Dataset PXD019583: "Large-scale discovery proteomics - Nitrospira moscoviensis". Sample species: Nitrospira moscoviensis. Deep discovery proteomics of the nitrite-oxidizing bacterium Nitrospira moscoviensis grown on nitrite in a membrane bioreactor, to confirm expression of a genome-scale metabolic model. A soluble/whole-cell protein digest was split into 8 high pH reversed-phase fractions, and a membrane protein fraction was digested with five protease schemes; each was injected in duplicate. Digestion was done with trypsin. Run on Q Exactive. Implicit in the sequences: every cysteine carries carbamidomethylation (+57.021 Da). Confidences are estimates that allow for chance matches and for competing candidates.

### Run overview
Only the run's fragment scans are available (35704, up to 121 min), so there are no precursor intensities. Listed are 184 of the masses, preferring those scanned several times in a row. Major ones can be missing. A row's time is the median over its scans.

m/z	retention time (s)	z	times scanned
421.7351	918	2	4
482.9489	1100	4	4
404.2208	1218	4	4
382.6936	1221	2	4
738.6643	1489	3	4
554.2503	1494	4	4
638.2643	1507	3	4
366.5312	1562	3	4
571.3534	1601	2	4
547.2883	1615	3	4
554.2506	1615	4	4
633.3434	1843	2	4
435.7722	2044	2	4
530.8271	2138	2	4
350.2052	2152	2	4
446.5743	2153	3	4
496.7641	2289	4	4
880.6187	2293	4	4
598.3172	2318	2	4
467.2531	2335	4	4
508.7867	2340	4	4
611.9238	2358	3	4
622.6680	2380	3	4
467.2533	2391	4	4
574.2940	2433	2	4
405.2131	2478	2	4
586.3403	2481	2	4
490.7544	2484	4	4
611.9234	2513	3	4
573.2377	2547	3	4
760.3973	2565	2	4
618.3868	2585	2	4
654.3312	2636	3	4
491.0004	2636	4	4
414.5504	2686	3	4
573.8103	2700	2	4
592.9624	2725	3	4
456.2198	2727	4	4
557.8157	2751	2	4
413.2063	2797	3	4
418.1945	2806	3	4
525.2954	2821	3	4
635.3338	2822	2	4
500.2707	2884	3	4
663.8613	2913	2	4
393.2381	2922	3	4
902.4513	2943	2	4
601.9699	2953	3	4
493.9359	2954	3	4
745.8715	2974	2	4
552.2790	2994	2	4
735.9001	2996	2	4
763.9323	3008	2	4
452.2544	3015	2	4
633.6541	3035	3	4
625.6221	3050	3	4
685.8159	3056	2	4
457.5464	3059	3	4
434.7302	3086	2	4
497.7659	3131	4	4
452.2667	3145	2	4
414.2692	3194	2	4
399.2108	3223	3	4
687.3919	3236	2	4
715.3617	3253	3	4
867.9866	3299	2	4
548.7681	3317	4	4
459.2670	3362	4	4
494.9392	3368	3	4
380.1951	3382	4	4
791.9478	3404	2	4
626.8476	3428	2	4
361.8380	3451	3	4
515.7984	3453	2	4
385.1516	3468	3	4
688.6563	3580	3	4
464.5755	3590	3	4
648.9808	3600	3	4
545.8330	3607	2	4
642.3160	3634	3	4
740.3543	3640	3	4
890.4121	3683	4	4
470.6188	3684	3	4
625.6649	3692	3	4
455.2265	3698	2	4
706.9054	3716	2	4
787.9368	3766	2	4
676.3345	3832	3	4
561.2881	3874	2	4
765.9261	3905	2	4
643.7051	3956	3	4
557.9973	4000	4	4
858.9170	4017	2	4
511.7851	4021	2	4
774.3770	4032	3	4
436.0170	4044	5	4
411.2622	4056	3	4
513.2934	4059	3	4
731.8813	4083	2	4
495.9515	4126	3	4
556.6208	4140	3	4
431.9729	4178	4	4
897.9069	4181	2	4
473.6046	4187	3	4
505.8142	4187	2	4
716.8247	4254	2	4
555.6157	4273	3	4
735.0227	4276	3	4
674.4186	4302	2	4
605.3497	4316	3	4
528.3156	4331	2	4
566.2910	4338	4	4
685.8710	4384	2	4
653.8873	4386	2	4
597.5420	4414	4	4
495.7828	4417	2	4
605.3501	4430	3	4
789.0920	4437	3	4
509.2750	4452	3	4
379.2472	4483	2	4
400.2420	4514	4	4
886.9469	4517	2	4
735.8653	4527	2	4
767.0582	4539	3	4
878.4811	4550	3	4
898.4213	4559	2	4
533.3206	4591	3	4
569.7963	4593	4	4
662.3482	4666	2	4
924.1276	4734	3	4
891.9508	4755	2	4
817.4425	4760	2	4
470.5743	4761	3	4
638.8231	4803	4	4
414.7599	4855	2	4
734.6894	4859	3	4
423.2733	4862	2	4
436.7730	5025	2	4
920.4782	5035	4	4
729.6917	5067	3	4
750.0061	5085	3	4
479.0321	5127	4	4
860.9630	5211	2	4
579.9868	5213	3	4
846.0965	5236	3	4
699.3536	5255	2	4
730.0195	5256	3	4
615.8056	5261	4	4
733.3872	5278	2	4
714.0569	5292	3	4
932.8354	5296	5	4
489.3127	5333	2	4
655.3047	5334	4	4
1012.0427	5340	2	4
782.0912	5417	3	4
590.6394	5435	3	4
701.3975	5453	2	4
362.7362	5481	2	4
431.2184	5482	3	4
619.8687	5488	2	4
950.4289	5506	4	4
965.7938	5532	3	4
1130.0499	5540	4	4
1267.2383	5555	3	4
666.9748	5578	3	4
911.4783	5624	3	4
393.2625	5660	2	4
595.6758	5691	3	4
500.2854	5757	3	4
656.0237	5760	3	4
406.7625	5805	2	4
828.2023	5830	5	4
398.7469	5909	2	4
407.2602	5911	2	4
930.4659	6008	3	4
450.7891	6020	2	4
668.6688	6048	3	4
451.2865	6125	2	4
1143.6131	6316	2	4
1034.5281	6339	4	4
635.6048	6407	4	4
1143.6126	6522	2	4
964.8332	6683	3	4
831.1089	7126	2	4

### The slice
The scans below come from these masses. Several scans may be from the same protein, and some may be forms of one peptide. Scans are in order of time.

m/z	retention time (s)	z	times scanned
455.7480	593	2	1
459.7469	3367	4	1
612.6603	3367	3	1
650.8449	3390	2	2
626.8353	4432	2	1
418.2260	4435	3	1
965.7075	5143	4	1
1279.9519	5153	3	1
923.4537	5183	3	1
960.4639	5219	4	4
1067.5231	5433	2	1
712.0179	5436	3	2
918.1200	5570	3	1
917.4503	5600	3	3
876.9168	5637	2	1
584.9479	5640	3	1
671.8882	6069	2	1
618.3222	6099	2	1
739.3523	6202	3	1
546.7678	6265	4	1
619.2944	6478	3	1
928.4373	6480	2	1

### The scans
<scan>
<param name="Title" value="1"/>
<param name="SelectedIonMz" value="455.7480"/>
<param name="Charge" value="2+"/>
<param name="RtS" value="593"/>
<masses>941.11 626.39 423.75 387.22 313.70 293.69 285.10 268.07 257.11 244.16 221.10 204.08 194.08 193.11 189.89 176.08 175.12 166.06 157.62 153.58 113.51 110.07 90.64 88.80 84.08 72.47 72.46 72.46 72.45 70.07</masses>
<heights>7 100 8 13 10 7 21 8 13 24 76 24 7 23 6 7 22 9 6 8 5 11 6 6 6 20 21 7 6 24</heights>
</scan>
Identified fragments:
m/z 70.07: immonium P
m/z 110.07: immonium H
m/z 175.12: y1
m/z 221.10: b2-CH4SO
m/z 257.11: a2
m/z 285.10: b2
m/z 313.70: y5^2
m/z 626.39: y5
Match: M(+15.99)HPLIQR (more likely than not)
From: NADH-quinone oxidoreductase subunit C (nuoC, A0A0K2G6P8), if the peptide is right

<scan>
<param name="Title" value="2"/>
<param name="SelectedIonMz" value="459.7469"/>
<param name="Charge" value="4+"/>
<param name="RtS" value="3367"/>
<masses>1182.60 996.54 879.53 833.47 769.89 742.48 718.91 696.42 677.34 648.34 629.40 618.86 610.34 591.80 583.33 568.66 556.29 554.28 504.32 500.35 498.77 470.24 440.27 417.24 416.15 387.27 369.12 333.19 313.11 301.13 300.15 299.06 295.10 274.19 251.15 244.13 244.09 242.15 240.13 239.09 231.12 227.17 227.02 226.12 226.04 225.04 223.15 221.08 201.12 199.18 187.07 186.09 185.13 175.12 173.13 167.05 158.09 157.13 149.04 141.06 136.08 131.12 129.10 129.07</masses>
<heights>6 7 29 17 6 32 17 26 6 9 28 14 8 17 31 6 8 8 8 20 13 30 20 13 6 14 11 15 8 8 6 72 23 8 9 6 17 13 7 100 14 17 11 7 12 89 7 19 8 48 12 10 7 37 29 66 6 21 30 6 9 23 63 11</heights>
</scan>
Identified fragments:
m/z 136.08: immonium Y
m/z 158.09: y1-NH3
m/z 175.12: y1
m/z 186.09: internal-AGG
m/z 199.18: a2
m/z 227.17: b2
m/z 244.09: internal-GGE
m/z 300.15: internal-GEL
m/z 333.19: y3
m/z 416.15: internal-DYH
m/z 417.24: y7^2
m/z 470.24: y4
m/z 498.77: y8^2
m/z 556.29: y9^2
m/z 583.33: y5
m/z 591.80: y10^2
m/z 648.34: y11^2
m/z 696.42: y6
m/z 769.89: y14^2
m/z 833.47: y7
m/z 996.54: y8
m/z 1182.60: y10
Match: ILAGGELADYHLLHSAR (almost certain)
From: RNA polymerase subunit sigma-24 (NITMOv2_0454, A0A0K2G7H5)
Likely interfering peptide: LQGVSINDKHIEIIVR/4 at m/z 459.27, with b2 242.15, y2 274.19, y3 387.27, y4 500.35, y5 629.40, y6 742.48, y7 879.53

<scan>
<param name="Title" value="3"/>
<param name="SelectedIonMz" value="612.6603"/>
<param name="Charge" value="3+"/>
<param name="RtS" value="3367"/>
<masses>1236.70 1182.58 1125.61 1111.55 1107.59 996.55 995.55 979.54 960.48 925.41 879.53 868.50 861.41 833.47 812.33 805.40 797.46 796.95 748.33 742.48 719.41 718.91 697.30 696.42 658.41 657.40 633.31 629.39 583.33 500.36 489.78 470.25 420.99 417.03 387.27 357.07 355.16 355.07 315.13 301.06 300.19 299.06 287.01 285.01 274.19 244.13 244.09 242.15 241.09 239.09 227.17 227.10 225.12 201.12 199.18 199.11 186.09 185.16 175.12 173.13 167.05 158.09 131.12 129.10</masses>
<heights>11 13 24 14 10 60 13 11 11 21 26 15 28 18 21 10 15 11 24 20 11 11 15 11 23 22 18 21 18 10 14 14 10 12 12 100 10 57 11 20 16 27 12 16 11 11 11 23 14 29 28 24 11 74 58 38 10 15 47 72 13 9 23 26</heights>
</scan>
The same neutral mass as scan 2, in a different charge state and at about the same time. Shared peaks include scan 2's b2, y1, y4, y5, y6 and y7.
Identified fragments:
m/z 158.09: y1-NH3
m/z 175.12: y1
m/z 186.09: internal-AGG
m/z 199.18: a2
m/z 227.17: b2
m/z 244.09: internal-GGE
m/z 315.13: internal-AGGE
m/z 470.25: y4
m/z 583.33: y5
m/z 696.42: y6
m/z 805.40: y15^2
m/z 833.47: y7
m/z 1111.55: y9
Match: ILAGGELADYHLLHSAR (almost certain)
From: RNA polymerase subunit sigma-24 (NITMOv2_0454, A0A0K2G7H5)
Likely interfering peptide: LQGVSINDKHIEIIVR/3 at m/z 612.02, with b2 242.15, y2 274.19, y3 387.27, y4 500.36, y5 629.39, y6 742.48, y7 879.53, y10 1236.70

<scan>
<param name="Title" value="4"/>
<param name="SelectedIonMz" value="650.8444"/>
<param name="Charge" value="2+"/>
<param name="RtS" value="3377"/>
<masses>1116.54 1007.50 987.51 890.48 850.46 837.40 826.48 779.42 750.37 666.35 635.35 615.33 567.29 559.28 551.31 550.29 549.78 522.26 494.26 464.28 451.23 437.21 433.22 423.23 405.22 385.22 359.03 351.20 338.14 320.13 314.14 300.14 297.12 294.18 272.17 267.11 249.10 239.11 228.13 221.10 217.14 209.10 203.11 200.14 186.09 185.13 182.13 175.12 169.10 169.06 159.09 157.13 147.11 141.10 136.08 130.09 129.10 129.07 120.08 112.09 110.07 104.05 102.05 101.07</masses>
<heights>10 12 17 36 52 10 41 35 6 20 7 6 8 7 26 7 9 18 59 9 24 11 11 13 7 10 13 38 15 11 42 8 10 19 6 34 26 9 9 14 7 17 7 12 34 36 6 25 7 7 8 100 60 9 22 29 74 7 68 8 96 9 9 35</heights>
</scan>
Identified fragments:
m/z 102.05: immonium E
m/z 110.07: immonium H
m/z 120.08: immonium F
m/z 129.10: y1-H2O
m/z 130.09: y1-NH3
m/z 147.11: y1
m/z 157.13: a2
m/z 185.13: b2
m/z 209.10: internal-HA
m/z 239.11: internal-EH-CO
m/z 249.10: internal-EH-H2O
m/z 267.11: internal-EH
m/z 294.18: y2
m/z 320.13: internal-EHA-H2O
m/z 338.14: internal-EHA
m/z 351.20: y3
m/z 423.23: a4
m/z 433.22: b4-H2O
m/z 437.21: internal-HALD
m/z 451.23: b4
m/z 464.28: y4
m/z 494.26: y9^2
m/z 522.26: b5
m/z 549.78: y10-H2O^2
m/z 551.31: y5
m/z 615.33: y11^2
m/z 635.35: b6
m/z 666.35: y6
m/z 750.37: b7
m/z 779.42: y7
m/z 837.40: b8
m/z 850.46: y8
m/z 987.51: y9
m/z 1007.50: b10
m/z 1116.54: y10
Match: AIEHALDSLGFK (almost certain)
From: Phosphoribosylformylglycinamidine synthase subunit PurS (purS, A0A0K2GAV8)

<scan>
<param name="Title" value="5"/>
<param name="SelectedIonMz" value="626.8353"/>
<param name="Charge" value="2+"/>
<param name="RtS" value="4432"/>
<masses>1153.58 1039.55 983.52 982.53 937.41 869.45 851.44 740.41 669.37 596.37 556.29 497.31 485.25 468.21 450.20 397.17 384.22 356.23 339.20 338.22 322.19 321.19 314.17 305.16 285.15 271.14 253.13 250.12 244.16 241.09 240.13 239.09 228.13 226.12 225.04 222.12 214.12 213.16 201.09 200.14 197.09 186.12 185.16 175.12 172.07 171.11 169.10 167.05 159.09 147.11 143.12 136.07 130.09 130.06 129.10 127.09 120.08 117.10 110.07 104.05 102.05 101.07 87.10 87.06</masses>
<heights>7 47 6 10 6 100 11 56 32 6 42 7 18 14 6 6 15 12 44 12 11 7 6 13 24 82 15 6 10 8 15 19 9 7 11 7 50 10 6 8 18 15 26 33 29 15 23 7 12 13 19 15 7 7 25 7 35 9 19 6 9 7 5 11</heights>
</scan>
Identified fragments:
m/z 87.06: immonium N
m/z 102.05: immonium E
m/z 120.08: immonium F
m/z 136.07: immonium Y
m/z 143.12: internal-GI-CO
m/z 171.11: internal-GI
m/z 172.07: internal-NG
m/z 175.12: y1
m/z 186.12: a2
m/z 197.09: b2-NH3
m/z 201.09: internal-EA
m/z 214.12: b2
m/z 253.13: b3-H2O
m/z 271.14: b3
m/z 285.15: internal-NGI
m/z 305.16: y2-NH3
m/z 314.17: internal-IEA
m/z 322.19: y2
m/z 356.23: a4
m/z 384.22: b4
m/z 485.25: y3
m/z 556.29: y4
m/z 669.37: y5
m/z 740.41: y6
m/z 851.44: y7-H2O
m/z 869.45: y7
m/z 982.53: y8
m/z 1039.55: y9
Match: VNGIEAIAYFR (almost certain)
From: Putative Response regulator, CheY-like (NITMOv2_4091, A0A0K2GHP0)

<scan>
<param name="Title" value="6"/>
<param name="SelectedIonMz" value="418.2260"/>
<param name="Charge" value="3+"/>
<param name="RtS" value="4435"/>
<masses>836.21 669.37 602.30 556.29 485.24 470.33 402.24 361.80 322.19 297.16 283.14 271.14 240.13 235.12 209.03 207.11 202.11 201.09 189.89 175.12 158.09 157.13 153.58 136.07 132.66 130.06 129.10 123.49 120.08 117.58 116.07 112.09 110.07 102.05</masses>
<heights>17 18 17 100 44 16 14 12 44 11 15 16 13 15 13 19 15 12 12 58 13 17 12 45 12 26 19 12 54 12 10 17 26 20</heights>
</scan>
The same neutral mass as scan 5, at another charge and at about the same time. The peaks in common include scan 5's b3, y1, y2, y3, y4 and y5.
Identified fragments:
m/z 102.05: immonium E
m/z 112.09: immonium R-NH3
m/z 120.08: immonium F
m/z 136.07: immonium Y
m/z 158.09: y1-NH3
m/z 175.12: y1
m/z 201.09: internal-EA
m/z 271.14: b3
m/z 322.19: y2
m/z 485.24: y3
m/z 556.29: y4
m/z 669.37: y5
Match: VNGIEAIAYFR (almost certain)
From: Putative Response regulator, CheY-like (NITMOv2_4091, A0A0K2GHP0)

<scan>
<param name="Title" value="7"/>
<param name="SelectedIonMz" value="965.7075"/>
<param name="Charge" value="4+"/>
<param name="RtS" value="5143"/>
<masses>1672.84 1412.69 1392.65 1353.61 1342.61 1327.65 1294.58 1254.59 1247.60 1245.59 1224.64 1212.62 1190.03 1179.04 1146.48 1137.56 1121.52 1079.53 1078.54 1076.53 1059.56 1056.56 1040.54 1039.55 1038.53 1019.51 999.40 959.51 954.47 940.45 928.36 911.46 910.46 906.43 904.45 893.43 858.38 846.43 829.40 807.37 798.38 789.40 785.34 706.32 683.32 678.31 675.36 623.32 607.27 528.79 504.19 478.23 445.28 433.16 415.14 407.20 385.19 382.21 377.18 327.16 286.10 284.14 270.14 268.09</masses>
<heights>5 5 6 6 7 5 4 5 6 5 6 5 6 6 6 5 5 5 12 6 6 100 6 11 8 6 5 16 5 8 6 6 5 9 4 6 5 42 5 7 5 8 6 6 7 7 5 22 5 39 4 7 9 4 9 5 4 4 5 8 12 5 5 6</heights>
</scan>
Identified fragments:
m/z 270.14: internal-PAT
m/z 286.10: b3-H2O
m/z 327.16: internal-PATG
m/z 382.21: internal-PIGN
m/z 415.14: b4-H2O
m/z 433.16: b4
m/z 445.28: y4
m/z 504.19: b5
m/z 528.79: y10^2
m/z 675.36: y6
m/z 789.40: y7
m/z 829.40: y8-NH3
m/z 846.43: y8
m/z 928.36: b9
m/z 954.47: y27^3
m/z 959.51: y9
m/z 999.40: b10
m/z 1039.55: y10-NH3
m/z 1056.56: y10
m/z 1076.53: y31^3
m/z 1121.52: b21^2
m/z 1146.48: b11
m/z 1190.03: b22^2
Match: DTSEAETGHAFGHLDFLKEVGDPATGVPIGNTEANLK + a sodium ion in place of a proton (+21.982 Da) (site open) (about even)
From: Rubrerythrin (rbr, A0A0K2GJA4), if the peptide is right

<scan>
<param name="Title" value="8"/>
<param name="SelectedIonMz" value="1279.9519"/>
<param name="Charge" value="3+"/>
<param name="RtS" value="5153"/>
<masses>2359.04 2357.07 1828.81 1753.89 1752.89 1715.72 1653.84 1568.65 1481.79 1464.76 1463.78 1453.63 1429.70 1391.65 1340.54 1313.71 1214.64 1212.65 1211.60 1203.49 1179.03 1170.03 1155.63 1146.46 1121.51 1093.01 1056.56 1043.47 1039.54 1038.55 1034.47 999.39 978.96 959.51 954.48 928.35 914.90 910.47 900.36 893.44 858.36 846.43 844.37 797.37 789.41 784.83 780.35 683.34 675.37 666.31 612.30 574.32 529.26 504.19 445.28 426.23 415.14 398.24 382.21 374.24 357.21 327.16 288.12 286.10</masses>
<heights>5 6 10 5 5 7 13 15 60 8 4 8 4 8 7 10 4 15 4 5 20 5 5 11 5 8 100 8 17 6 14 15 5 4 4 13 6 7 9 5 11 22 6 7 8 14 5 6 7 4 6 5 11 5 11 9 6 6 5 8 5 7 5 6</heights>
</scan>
Identified fragments:
m/z 286.10: b3-H2O
m/z 288.12: internal-SEA
m/z 327.16: internal-PATG
m/z 357.21: y3-NH3
m/z 374.24: y3
m/z 382.21: internal-PIGN
m/z 415.14: b4-H2O
m/z 426.23: internal-PATGV
m/z 445.28: y4
m/z 504.19: b5
m/z 574.32: y5
m/z 612.30: internal-PIGNTE
m/z 675.37: y6
m/z 784.83: b15^2
m/z 789.41: y7
m/z 846.43: y8
m/z 858.36: b16^2
m/z 900.36: a9
m/z 914.90: b17^2
m/z 928.35: b9
m/z 959.51: y9
m/z 978.96: b18^2
m/z 999.39: b10
m/z 1034.47: b19-H2O^2
m/z 1038.55: y10-H2O
m/z 1039.54: y10-NH3
m/z 1043.47: b19^2
m/z 1056.56: y10
m/z 1093.01: b20^2
m/z 1121.51: b21^2
m/z 1146.46: b11
m/z 1155.63: y11
m/z 1170.03: b22-H2O^2
m/z 1179.03: b22^2
m/z 1203.49: b12
m/z 1212.65: y12
m/z 1313.71: y13
m/z 1340.54: b13
m/z 1391.65: b27^2
m/z 1453.63: b14
m/z 1463.78: y15-H2O
m/z 1464.76: y15-NH3
m/z 1481.79: y15
m/z 1568.65: b15
m/z 1653.84: y17
m/z 1715.72: b16
m/z 1828.81: b17
m/z 2357.07: b22
Match: DTSEAETGHAFGHLDFLKEVGDPATGVPIGNTEANLK (almost certain)
From: Rubrerythrin (rbr, A0A0K2GJA4)

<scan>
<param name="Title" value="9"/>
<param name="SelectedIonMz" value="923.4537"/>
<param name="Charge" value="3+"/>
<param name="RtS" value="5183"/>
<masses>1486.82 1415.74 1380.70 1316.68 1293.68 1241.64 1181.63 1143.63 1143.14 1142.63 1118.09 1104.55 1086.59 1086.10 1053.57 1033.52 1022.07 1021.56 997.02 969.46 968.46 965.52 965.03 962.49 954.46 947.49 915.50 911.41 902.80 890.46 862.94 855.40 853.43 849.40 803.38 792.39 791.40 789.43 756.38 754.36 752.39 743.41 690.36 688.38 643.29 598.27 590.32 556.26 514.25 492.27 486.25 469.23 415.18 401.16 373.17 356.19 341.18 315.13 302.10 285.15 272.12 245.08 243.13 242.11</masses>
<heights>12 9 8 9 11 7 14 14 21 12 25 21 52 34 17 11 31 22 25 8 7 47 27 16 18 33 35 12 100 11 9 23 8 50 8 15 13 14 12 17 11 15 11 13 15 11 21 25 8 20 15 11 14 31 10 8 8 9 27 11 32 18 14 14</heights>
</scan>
Identified fragments:
m/z 285.15: b3
m/z 356.19: b4
m/z 492.27: y4-CH4SO
m/z 556.26: y4
m/z 688.38: y6-CH4SO
m/z 752.39: y6
m/z 789.43: y7-CH4SO
m/z 853.43: y7
m/z 968.46: y8
m/z 969.46: y8 iso1
m/z 1380.70: y12
Match: GLNAEVTGCSGQLVDLALDTPVPHM(+15.99)R at M+2 (highly likely)
From: Uncharacterized protein (NITMOv2_3221, A0A0K2GF84)

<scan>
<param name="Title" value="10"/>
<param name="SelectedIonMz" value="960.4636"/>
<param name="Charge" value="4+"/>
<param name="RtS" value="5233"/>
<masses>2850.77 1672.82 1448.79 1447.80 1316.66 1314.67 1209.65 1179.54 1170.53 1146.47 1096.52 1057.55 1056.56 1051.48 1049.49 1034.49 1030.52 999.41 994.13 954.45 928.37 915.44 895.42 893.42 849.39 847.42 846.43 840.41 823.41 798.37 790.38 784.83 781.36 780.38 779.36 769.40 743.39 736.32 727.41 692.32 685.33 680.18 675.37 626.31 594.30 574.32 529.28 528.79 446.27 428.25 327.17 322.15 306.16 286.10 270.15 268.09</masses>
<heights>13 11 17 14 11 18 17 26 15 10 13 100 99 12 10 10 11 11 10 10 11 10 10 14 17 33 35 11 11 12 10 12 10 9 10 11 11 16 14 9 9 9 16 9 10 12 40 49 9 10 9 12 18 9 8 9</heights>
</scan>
Against scan 8, the neutral mass is about 0.99 Da heavier. Shared peaks include scan 8's b9, b10, b11, b15^2, y5 and y6. Shifted by that mass: that scan's y7 to 790.38, y8 to 847.42, y10 to 1057.55, y13 to 1314.67.
Identified fragments:
m/z 270.15: internal-PAT
m/z 286.10: b3-H2O
m/z 327.17: internal-PATG
m/z 428.25: y4-NH3
m/z 529.28: y10^2
m/z 574.32: y5
m/z 675.37: y6
m/z 784.83: b15^2
m/z 790.38: y7
m/z 847.42: y8
m/z 928.37: b9
m/z 999.41: b10
m/z 1057.55: y10
m/z 1146.47: b11
m/z 1170.53: b22-NH3^2
m/z 1314.67: y13
Match: DTSEAETGHAFGHLDFLKEVGDPATGVPIGN(+0.98)TEANLK (more likely than not); or DTSEAETGHAFGHLDFLKEVGDPATGVPIGNTEANLK at M+1 (less likely)
A deamidated peptide is hard to tell from a heavier isotope of the unmodified one.
From: Rubrerythrin (rbr, A0A0K2GJA4)

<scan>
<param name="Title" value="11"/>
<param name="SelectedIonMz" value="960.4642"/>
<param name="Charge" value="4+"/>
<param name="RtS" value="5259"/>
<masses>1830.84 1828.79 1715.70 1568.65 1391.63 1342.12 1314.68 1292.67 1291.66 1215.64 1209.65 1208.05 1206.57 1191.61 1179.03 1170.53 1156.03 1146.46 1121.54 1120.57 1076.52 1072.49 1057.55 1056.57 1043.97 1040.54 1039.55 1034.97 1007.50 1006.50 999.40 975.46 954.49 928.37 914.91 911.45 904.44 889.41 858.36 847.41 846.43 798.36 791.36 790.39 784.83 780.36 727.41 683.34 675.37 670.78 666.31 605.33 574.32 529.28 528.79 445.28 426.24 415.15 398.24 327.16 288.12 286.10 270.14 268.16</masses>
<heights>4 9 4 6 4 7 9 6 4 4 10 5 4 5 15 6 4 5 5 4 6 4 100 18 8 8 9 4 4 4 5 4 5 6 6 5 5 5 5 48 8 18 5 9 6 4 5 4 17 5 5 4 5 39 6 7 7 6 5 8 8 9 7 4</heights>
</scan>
Relative to scan 8, this peptide measures about 0.99 Da heavier. The peaks in common include that scan's b17, b17^2, b21^2, b22^2, b27^2, y4, y5 and y6. Shifted by that mass: scan 8's y7 to 790.39, y8 to 847.41, y10 to 1057.55, y13 to 1314.68.
Identified fragments:
m/z 268.16: internal-PIG
m/z 270.14: internal-PAT
m/z 286.10: b3-H2O
m/z 288.12: internal-SEA
m/z 327.16: internal-PATG
m/z 415.15: b4-H2O
m/z 426.24: internal-PATGV
m/z 445.28: y4
m/z 529.28: y10^2
m/z 574.32: y5
m/z 670.78: b13^2
m/z 675.37: y6
m/z 784.83: b15^2
m/z 790.39: y7
m/z 847.41: y8
m/z 858.36: b16^2
m/z 914.91: b17^2
m/z 928.37: b9
m/z 999.40: b10
m/z 1034.97: b19-NH3^2
m/z 1039.55: y10-H2O
m/z 1040.54: y10-NH3
m/z 1057.55: y10
m/z 1121.54: b21^2
m/z 1146.46: b11
m/z 1170.53: b22-NH3^2
m/z 1179.03: b22^2
m/z 1314.68: y13
m/z 1342.12: b26^2
m/z 1391.63: b27^2
m/z 1568.65: b15
m/z 1715.70: b16
m/z 1828.79: b17
Match: DTSEAETGHAFGHLDFLKEVGDPATGVPIGN(+0.98)TEANLK (highly likely)
From: Rubrerythrin (rbr, A0A0K2GJA4)

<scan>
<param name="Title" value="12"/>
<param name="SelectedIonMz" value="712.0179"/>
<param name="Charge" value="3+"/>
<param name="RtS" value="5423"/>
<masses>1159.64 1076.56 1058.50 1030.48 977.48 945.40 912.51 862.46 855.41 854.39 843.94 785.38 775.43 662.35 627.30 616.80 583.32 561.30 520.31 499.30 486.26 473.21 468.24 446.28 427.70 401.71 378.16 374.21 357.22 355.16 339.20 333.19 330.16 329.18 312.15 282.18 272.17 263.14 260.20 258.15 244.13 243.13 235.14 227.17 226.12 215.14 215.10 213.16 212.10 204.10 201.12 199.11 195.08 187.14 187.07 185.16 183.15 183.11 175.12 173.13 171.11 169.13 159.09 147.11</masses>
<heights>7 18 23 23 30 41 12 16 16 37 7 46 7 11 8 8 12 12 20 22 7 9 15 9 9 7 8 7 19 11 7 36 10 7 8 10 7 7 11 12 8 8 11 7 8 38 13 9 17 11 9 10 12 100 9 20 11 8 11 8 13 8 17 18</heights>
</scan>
Identified fragments:
m/z 147.11: y1
m/z 159.09: immonium W
m/z 258.15: b2
m/z 312.15: internal-LTD-H2O
m/z 330.16: internal-LTD
m/z 333.19: y2
m/z 357.22: b3
m/z 446.28: y3
m/z 473.21: b8^2
m/z 561.30: y4
m/z 583.32: b5
m/z 662.35: y5
m/z 775.43: y6
m/z 785.38: b7
m/z 862.46: y7
m/z 945.40: b8
m/z 977.48: y8
m/z 1058.50: b9
m/z 1076.56: y9
Match: TRVPESDCIVDSLTDIWK (almost certain)
From: NADH-quinone oxidoreductase subunit C (nuoC, A0A0K2G6P8)

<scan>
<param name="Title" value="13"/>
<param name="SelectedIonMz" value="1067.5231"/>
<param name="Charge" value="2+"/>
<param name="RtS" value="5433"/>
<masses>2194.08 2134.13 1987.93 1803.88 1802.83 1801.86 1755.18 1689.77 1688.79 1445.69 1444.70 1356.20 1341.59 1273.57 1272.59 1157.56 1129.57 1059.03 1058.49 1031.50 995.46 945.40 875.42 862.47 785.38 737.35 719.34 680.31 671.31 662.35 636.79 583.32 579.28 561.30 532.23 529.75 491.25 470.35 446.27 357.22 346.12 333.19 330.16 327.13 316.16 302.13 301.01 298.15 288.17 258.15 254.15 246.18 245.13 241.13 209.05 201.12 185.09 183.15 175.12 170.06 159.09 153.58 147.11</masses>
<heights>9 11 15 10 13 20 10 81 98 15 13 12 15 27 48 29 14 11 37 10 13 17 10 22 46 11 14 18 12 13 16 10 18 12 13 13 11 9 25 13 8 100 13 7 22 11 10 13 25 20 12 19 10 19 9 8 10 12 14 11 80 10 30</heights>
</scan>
Same neutral mass as scan 12, at another charge and at about the same time. Recurring here: that scan's b8, b9, y1, y2, y3, y4, y5 and y7.
Identified fragments:
m/z 147.11: y1
m/z 159.09: immonium W
m/z 201.12: internal-SL
m/z 241.13: b2-NH3
m/z 258.15: b2
m/z 302.13: internal-VDS
m/z 316.16: y2-NH3
m/z 330.16: internal-LTD
m/z 333.19: y2
m/z 357.22: b3
m/z 446.27: y3
m/z 529.75: b9^2
m/z 561.30: y4
m/z 579.28: b10^2
m/z 583.32: b5
m/z 636.79: b11^2
m/z 662.35: y5
m/z 671.31: b12-H2O^2
m/z 680.31: b12^2
m/z 785.38: b7
m/z 862.47: y7
m/z 945.40: b8
m/z 1058.49: b9
m/z 1059.03: prec-NH3^2
m/z 1129.57: a10
m/z 1157.56: b10
m/z 1272.59: b11
m/z 1341.59: b12-H2O
m/z 1688.79: b15
m/z 1801.86: b16
m/z 1987.93: b17
Match: TRVPESDCIVDSLTDIWK (almost certain)
From: NADH-quinone oxidoreductase subunit C (nuoC, A0A0K2G6P8)

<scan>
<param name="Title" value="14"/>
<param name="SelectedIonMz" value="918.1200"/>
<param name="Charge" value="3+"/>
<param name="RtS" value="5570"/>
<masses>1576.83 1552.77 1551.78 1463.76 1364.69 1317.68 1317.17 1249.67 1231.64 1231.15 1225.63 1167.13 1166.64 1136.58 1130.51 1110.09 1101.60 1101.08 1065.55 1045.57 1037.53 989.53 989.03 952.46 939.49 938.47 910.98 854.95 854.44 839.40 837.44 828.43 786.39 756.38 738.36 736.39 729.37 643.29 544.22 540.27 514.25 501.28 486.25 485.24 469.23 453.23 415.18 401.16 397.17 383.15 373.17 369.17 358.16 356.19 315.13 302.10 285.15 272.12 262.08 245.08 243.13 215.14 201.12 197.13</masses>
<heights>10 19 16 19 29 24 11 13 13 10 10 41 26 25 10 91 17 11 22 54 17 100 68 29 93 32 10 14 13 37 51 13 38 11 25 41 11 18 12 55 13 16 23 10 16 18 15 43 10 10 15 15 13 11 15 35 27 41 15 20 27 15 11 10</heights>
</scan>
Identified fragments:
m/z 285.15: b3
m/z 315.13: internal-NAE
m/z 356.19: b4
m/z 540.27: y4
m/z 736.39: y6
m/z 837.44: y7
m/z 952.46: y8
m/z 1065.55: y9
m/z 1136.58: y10
m/z 1249.67: y11
m/z 1364.69: y12
m/z 1463.76: y13
m/z 1576.83: y14
Match: GLNAEVTGCSGQLVDLALDTPVPHMR at M+2 (highly likely)
From: Uncharacterized protein (NITMOv2_3221, A0A0K2GF84)

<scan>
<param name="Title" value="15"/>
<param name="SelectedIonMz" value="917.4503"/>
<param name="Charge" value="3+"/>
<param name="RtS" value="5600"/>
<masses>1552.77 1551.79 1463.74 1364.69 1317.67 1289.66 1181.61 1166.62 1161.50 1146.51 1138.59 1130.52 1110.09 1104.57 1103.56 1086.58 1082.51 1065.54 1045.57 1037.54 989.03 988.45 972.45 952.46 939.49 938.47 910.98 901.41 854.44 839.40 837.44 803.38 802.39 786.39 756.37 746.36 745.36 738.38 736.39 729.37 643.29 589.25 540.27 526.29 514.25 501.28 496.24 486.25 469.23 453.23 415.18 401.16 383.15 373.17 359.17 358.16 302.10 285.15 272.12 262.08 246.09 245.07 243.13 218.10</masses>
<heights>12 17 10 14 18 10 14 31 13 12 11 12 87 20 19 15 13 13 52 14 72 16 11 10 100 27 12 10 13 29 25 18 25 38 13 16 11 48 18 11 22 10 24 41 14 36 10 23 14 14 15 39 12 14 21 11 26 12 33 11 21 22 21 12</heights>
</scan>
Identified fragments:
m/z 285.15: b3
m/z 540.27: y4
m/z 736.39: y6
m/z 837.44: y7
m/z 952.46: y8
m/z 1065.54: y9
m/z 1364.69: y12
m/z 1463.74: y13
Match: GLNAEVTGCSGQLVDLALDTPVPHMR (highly likely)
From: Uncharacterized protein (NITMOv2_3221, A0A0K2GF84)

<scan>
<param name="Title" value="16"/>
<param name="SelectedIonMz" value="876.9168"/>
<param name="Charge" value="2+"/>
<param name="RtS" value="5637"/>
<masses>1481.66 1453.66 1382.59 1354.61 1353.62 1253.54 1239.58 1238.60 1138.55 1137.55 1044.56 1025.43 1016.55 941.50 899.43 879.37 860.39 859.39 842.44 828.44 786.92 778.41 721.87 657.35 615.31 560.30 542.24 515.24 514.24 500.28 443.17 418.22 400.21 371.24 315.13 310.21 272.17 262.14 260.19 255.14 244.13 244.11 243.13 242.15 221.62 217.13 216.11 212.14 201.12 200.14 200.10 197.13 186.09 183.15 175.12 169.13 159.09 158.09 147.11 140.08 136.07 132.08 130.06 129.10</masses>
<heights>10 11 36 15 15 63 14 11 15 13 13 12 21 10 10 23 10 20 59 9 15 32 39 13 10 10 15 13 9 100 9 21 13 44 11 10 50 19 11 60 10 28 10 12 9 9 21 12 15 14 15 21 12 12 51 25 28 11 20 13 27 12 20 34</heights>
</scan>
Identified fragments:
m/z 158.09: y1-NH3
m/z 159.09: immonium W
m/z 169.13: internal-VP-CO
m/z 175.12: y1
m/z 197.13: internal-VP
m/z 216.11: a2
m/z 244.11: b2
m/z 255.14: y2-NH3
m/z 272.17: y2
m/z 371.24: y3
m/z 400.21: b3
m/z 500.28: y4
m/z 515.24: b4
m/z 615.31: y5
m/z 1025.43: b8
m/z 1137.55: y9
m/z 1138.55: y9 iso1
m/z 1238.60: y10
m/z 1253.54: b10
m/z 1353.62: y11
m/z 1382.59: b11
m/z 1481.66: b12
Match: GWRDTFDFLDEVPR (almost certain)
From: NADH-quinone oxidoreductase subunit C (nuoC, A0A0K2G6P8)

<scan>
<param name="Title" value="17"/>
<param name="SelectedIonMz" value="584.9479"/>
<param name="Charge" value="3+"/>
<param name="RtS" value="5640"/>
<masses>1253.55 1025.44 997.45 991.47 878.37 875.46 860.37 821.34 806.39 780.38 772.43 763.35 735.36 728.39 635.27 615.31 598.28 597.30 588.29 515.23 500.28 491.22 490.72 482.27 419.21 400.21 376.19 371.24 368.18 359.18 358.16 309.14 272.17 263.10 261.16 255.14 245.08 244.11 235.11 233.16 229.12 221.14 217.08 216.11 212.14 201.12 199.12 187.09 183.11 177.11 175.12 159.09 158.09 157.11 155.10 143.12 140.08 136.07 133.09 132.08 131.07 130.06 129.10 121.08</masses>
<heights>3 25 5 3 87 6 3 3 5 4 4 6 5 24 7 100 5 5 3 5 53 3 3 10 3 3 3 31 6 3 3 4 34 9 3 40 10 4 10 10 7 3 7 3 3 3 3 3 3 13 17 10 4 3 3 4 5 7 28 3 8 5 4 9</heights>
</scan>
The same neutral mass as scan 16, in a different charge state and at about the same time. Shared peaks include that scan's b4, b8, b10, y1, y2, y3, y4 and y5.
Identified fragments:
m/z 157.11: y1-H2O
m/z 158.09: y1-NH3
m/z 159.09: immonium W
m/z 175.12: y1
m/z 201.12: internal-LD-CO
m/z 216.11: a2
m/z 217.08: internal-DT
m/z 229.12: internal-LD
m/z 233.16: internal-FL-CO
m/z 235.11: internal-FD-CO
m/z 244.11: b2
m/z 245.08: internal-DE
m/z 255.14: y2-NH3
m/z 261.16: internal-FL
m/z 263.10: internal-FD
m/z 272.17: y2
m/z 358.16: internal-LDE
m/z 371.24: y3
m/z 376.19: internal-DFL
m/z 400.21: b3
m/z 482.27: y4-H2O
m/z 500.28: y4
m/z 515.23: b4
m/z 597.30: y5-H2O
m/z 615.31: y5
m/z 728.39: y6
m/z 735.36: a6
m/z 763.35: b6
m/z 860.37: b7-H2O
m/z 875.46: y7
m/z 878.37: b7
m/z 997.45: a8
m/z 1025.44: b8
m/z 1253.55: b10
Match: GWRDTFDFLDEVPR (almost certain)
From: NADH-quinone oxidoreductase subunit C (nuoC, A0A0K2G6P8)

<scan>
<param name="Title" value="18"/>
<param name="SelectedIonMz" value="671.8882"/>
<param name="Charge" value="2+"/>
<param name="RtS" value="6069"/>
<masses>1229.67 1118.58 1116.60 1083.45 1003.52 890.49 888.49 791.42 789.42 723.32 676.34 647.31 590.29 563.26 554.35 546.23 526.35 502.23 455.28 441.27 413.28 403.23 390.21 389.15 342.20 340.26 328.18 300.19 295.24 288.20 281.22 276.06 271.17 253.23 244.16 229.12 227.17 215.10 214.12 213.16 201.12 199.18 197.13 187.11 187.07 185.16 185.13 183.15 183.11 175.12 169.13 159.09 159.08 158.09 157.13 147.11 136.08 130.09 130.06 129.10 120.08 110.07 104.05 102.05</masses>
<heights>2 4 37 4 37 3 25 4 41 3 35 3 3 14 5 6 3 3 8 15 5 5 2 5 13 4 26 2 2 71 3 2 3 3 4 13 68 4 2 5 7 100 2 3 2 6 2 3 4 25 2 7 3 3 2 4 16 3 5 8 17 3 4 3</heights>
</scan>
Identified fragments:
m/z 158.09: y1-NH3
m/z 175.12: y1
m/z 185.16: internal-VI-CO
m/z 187.11: internal-DV-CO
m/z 199.18: a2
m/z 201.12: internal-LD-CO
m/z 213.16: internal-VI
m/z 215.10: internal-DV
m/z 227.17: b2
m/z 229.12: internal-LD
m/z 271.17: y2-NH3
m/z 276.06: internal-CD
m/z 288.20: y2
m/z 328.18: internal-LDV
m/z 340.26: b3
m/z 342.20: internal-LLD
m/z 389.15: internal-ICD
m/z 403.23: y3
m/z 441.27: internal-LLDV
m/z 455.28: b4
m/z 502.23: internal-IICD
m/z 526.35: a5
m/z 546.23: y4-NH3
m/z 554.35: b5
m/z 563.26: y4
m/z 676.34: y5
m/z 789.42: y6
m/z 888.49: y7
m/z 1003.52: y8
m/z 1116.60: y9
Match: LLLDVIICDIR (almost certain)
From: Putative Response regulator, CheY-like (NITMOv2_4091, A0A0K2GHP0)

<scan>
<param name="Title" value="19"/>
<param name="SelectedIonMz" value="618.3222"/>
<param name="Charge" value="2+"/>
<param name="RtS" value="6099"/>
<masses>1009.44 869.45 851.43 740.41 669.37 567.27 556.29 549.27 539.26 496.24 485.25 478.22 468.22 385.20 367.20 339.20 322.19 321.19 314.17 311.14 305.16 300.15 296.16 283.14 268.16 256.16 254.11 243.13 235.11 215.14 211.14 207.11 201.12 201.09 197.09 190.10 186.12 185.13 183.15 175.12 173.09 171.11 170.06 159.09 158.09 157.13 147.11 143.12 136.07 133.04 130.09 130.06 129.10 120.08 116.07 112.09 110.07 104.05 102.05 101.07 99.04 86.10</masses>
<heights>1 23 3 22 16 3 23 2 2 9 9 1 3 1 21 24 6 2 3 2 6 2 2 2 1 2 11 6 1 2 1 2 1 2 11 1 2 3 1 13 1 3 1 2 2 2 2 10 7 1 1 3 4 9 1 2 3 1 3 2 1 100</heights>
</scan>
Compared with scan 5, this peptide measures about 17.03 Da lighter. Shared peaks include scan 5's y1, y2, y3, y4, y5, y6 and y7. Shifted by that mass: scan 5's b2 to 197.09, b3 to 254.11, b4 to 367.20.
Identified fragments:
m/z 86.10: immonium L/I
m/z 102.05: immonium E
m/z 112.09: immonium R-NH3
m/z 120.08: immonium F
m/z 136.07: immonium Y
m/z 143.12: internal-GI-CO
m/z 157.13: internal-AI-CO
m/z 158.09: y1-NH3
m/z 171.11: internal-GI
m/z 173.09: internal-EA-CO
m/z 175.12: y1
m/z 185.13: internal-AI
m/z 197.09: b2
m/z 201.09: internal-EA
m/z 207.11: internal-AY-CO
m/z 215.14: internal-IE-CO
m/z 235.11: internal-AY
m/z 243.13: internal-IE
m/z 254.11: b3
m/z 256.16: internal-AIA
m/z 283.14: internal-YF-CO
m/z 296.16: internal-IEA-H2O
m/z 300.15: internal-GIE
m/z 305.16: y2-NH3
m/z 311.14: internal-YF
m/z 314.17: internal-IEA
m/z 322.19: y2
m/z 339.20: a4
m/z 367.20: b4
m/z 385.20: internal-EAIA
m/z 468.22: y3-NH3
m/z 478.22: b5-H2O
m/z 485.25: y3
m/z 496.24: b5
m/z 539.26: y4-NH3
m/z 549.27: b6-H2O
m/z 556.29: y4
m/z 567.27: b6
m/z 669.37: y5
m/z 740.41: y6
m/z 851.43: y7-H2O
m/z 869.45: y7
Match: VN(-17.03)GIEAIAYFR (more likely than not)
From: Putative Response regulator, CheY-like (NITMOv2_4091, A0A0K2GHP0), if the peptide is right

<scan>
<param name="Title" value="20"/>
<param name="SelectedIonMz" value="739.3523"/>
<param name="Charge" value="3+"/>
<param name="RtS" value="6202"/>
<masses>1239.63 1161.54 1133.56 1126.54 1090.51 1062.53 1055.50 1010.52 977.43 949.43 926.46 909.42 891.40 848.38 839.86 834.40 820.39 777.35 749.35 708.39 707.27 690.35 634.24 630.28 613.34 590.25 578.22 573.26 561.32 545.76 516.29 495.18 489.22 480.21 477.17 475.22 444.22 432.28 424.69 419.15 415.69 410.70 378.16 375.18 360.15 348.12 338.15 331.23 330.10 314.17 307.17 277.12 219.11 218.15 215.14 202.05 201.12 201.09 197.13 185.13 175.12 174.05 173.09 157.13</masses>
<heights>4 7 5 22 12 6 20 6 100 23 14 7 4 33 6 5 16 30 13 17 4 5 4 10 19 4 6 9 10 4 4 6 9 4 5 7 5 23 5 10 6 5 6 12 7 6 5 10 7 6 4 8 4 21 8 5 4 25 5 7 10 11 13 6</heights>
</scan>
Identified fragments:
m/z 157.13: internal-LA-CO
m/z 173.09: b2
m/z 185.13: internal-LA
m/z 197.13: internal-TL-H2O
m/z 201.09: internal-AE
m/z 201.12: y2-NH3
m/z 215.14: internal-TL
m/z 218.15: y2
m/z 219.11: internal-FA
m/z 277.12: internal-FE
m/z 314.17: internal-AEL
m/z 330.10: internal-EW(+31.99)-H2O
m/z 331.23: y3
m/z 348.12: internal-EW(+31.99)
m/z 360.15: internal-FET-H2O
m/z 378.16: internal-FET
m/z 415.69: b8-H2O^2
m/z 419.15: internal-AEW(+31.99)
m/z 424.69: b8^2
m/z 432.28: y4
m/z 444.22: b4
m/z 477.17: internal-EW(+31.99)F-H2O
m/z 480.21: b9-H2O^2
m/z 489.22: b9^2
m/z 495.18: internal-EW(+31.99)F
m/z 545.76: b10^2
m/z 561.32: y5
m/z 573.26: b5
m/z 630.28: b6
m/z 708.39: y6
m/z 749.35: a7
m/z 777.35: b7
m/z 820.39: a8
m/z 848.38: b8
m/z 926.46: y7
m/z 949.43: a9
m/z 977.43: b9
m/z 1055.50: y8
m/z 1090.51: b10
m/z 1126.54: y9
m/z 1161.54: b11
m/z 1239.63: y10
Match: TARDEGFAELAEW(+31.99)FETLAK (highly likely)
From: Rubrerythrin (rbr, A0A0K2GJA4)

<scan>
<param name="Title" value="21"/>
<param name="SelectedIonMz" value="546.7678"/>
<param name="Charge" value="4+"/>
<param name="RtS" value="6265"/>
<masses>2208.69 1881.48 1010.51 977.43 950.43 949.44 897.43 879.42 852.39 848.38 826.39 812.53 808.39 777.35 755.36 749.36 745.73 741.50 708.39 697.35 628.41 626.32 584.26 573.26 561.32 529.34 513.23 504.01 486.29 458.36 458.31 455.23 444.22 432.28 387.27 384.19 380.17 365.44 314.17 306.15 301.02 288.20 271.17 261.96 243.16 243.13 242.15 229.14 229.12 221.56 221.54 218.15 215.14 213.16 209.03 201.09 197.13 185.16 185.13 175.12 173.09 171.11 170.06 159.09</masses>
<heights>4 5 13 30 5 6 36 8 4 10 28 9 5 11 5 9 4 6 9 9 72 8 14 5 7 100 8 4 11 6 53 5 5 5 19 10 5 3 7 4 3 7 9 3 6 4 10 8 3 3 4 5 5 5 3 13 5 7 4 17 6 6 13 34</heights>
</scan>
Compared with scan 20, the neutral mass is about 31.99 Da lighter. Recurring here: that scan's b5, b7, b8, b9, y2, y4, y5 and y6.
Identified fragments:
m/z 159.09: immonium W
m/z 173.09: b2
m/z 218.15: y2
m/z 380.17: b7-H2O^2
m/z 432.28: y4
m/z 444.22: b4
m/z 561.32: y5
m/z 573.26: b5
m/z 708.39: y6
m/z 749.36: a7
m/z 777.35: b7
m/z 848.38: b8
m/z 949.44: a9
m/z 977.43: b9
Match: TARDEGFAELAEWFETLAK (almost certain)
From: Rubrerythrin (rbr, A0A0K2GJA4)
Likely interfering peptide: APSAQELEAIVAAVLR/3 at m/z 546.64, with y1 175.12, y2 288.20, y3 387.27, b5 455.23, y4 458.31, y5 529.34, b6 584.26, y6 628.41, b7 697.35, y7 741.50, y8 812.53, b8 826.39, b9 897.43, b10 1010.51

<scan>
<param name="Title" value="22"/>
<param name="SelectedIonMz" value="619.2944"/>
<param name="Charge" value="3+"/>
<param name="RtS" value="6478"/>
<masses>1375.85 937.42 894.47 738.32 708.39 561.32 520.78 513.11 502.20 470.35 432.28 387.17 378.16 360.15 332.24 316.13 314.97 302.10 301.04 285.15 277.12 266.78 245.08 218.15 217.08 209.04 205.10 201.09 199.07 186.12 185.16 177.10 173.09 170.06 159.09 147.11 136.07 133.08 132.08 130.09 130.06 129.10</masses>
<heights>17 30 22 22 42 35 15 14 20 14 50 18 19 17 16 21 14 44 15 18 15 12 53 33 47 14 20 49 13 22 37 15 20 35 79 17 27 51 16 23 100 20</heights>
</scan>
Relative to scan 21, this peptide measures about 328.18 Da lighter. Recurring here: that scan's y2, y4, y5 and y6. Moved by the same mass: that scan's b5 to 245.08 (b2 here).
Identified fragments:
m/z 129.10: y1-H2O
m/z 130.09: y1-NH3
m/z 147.11: y1
m/z 159.09: immonium W
m/z 217.08: a2
m/z 218.15: y2
m/z 245.08: b2
m/z 302.10: b3
m/z 360.15: internal-FET-H2O
m/z 378.16: internal-FET
m/z 387.17: internal-AEW
m/z 432.28: y4
m/z 502.20: b5-H2O
m/z 561.32: y5
m/z 708.39: y6
m/z 894.47: y7
Match: DEGFAELAEWFETLAK (almost certain)
From: Rubrerythrin (rbr, A0A0K2GJA4)

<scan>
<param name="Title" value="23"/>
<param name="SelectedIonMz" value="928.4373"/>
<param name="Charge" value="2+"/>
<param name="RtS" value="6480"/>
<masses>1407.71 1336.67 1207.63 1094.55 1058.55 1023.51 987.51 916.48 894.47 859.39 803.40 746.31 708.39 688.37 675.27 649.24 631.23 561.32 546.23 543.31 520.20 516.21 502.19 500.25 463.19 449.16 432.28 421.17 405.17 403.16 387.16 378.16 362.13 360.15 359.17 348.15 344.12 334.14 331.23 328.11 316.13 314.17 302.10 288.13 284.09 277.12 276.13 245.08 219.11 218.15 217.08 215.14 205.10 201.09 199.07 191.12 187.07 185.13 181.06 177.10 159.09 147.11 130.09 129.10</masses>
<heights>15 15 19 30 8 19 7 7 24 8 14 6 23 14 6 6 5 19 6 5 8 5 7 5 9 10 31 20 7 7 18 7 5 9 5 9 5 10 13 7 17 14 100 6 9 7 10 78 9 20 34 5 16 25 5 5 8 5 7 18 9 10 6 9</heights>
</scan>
Same neutral mass as scan 22, at another charge and at about the same time. Recurring here: that scan's b2, b3, y1, y2, y4, y5, y6 and y7.
Identified fragments:
m/z 129.10: y1-H2O
m/z 130.09: y1-NH3
m/z 147.11: y1
m/z 159.09: immonium W
m/z 177.10: internal-GF-CO
m/z 185.13: internal-LA
m/z 187.07: internal-EG
m/z 191.12: internal-FA-CO
m/z 201.09: internal-AE
m/z 205.10: internal-GF
m/z 215.14: internal-TL
m/z 217.08: a2
m/z 218.15: y2
m/z 219.11: internal-FA
m/z 245.08: b2
m/z 276.13: internal-GFA
m/z 277.12: internal-FE
m/z 284.09: b3-H2O
m/z 288.13: internal-EW-CO
m/z 302.10: b3
m/z 314.17: internal-AEL
m/z 316.13: internal-EW
m/z 331.23: y3
m/z 334.14: internal-EGF
m/z 348.15: internal-FAE
m/z 360.15: internal-FET-H2O
m/z 378.16: internal-FET
m/z 387.16: internal-AEW
m/z 405.17: internal-EGFA
m/z 421.17: a4
m/z 432.28: y4
m/z 449.16: b4
m/z 463.19: internal-EWF
m/z 500.25: internal-LAEW
m/z 502.19: b5-H2O
m/z 520.20: b5
m/z 543.31: y5-H2O
m/z 561.32: y5
m/z 631.23: b6-H2O
m/z 649.24: b6
m/z 708.39: y6
m/z 894.47: y7
m/z 1023.51: y8
m/z 1094.55: y9
m/z 1207.63: y10
m/z 1336.67: y11
m/z 1407.71: y12
Match: DEGFAELAEWFETLAK (almost certain)
From: Rubrerythrin (rbr, A0A0K2GJA4)

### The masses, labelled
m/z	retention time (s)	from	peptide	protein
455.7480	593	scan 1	M(+15.99)HPLIQR (uncertain)	nuoC, if the peptide is right
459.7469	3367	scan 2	ILAGGELADYHLLHSAR	RNA polymerase subunit sigma-24 (A0A0K2G7H5)
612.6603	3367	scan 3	ILAGGELADYHLLHSAR	RNA polymerase subunit sigma-24 (A0A0K2G7H5)
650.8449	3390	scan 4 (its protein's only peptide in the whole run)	AIEHALDSLGFK	purS (rests on one peptide)
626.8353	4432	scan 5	VNGIEAIAYFR	Putative Response regulator, CheY-like (A0A0K2GHP0)
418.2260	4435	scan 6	VNGIEAIAYFR	Putative Response regulator, CheY-like (A0A0K2GHP0)
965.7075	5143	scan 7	DTSEAETGHAFGHLDFLKEVGDPATGVPIGNTEANLK, carrying a sodium ion in place of a proton (+21.982 Da) at an undetermined site (only a guess)	rbr, if the peptide is right
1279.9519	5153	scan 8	DTSEAETGHAFGHLDFLKEVGDPATGVPIGNTEANLK	rbr
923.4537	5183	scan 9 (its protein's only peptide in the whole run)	GLNAEVTGCSGQLVDLALDTPVPHM(+15.99)R at M+2	Uncharacterized protein (A0A0K2GF84) (rests on one peptide)
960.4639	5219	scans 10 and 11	DTSEAETGHAFGHLDFLKEVGDPATGVPIGN(+0.98)TEANLK	rbr
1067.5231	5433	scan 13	TRVPESDCIVDSLTDIWK	nuoC
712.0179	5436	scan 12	TRVPESDCIVDSLTDIWK	nuoC
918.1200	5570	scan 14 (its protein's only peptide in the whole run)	GLNAEVTGCSGQLVDLALDTPVPHMR at M+2	Uncharacterized protein (A0A0K2GF84) (rests on one peptide)
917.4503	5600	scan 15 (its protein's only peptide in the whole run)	GLNAEVTGCSGQLVDLALDTPVPHMR	Uncharacterized protein (A0A0K2GF84) (rests on one peptide)
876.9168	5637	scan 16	GWRDTFDFLDEVPR	nuoC
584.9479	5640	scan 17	GWRDTFDFLDEVPR	nuoC
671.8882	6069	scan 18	LLLDVIICDIR	Putative Response regulator, CheY-like (A0A0K2GHP0)
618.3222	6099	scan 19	VN(-17.03)GIEAIAYFR (uncertain)	Putative Response regulator, CheY-like (A0A0K2GHP0), if the peptide is right
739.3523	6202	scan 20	TARDEGFAELAEW(+31.99)FETLAK	rbr
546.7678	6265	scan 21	TARDEGFAELAEWFETLAK	rbr
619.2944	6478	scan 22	DEGFAELAEWFETLAK	rbr
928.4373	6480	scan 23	DEGFAELAEWFETLAK	rbr

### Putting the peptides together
- Scans 5, 6 and 18: 2 peptides of Putative Response regulator, CheY-like (NITMOv2_4091, A0A0K2GHP0). These scans cover residues 63-73 and 77-87 of its 144 residues. Scan 19 may belong here too.
- Scans 8, 10, 11, 20, 21, 22 and 23: 3 peptides of Rubrerythrin (rbr, A0A0K2GJA4). These scans cover residues 49-85 and 105-123 of its 141 residues. Scan 7 may belong here too.
- Scans 12, 13, 16 and 17: 2 peptides of NADH-quinone oxidoreductase subunit C (nuoC, A0A0K2G6P8). These scans cover residues 87-104 and 152-165 of its 165 residues. Scan 1 may belong here too.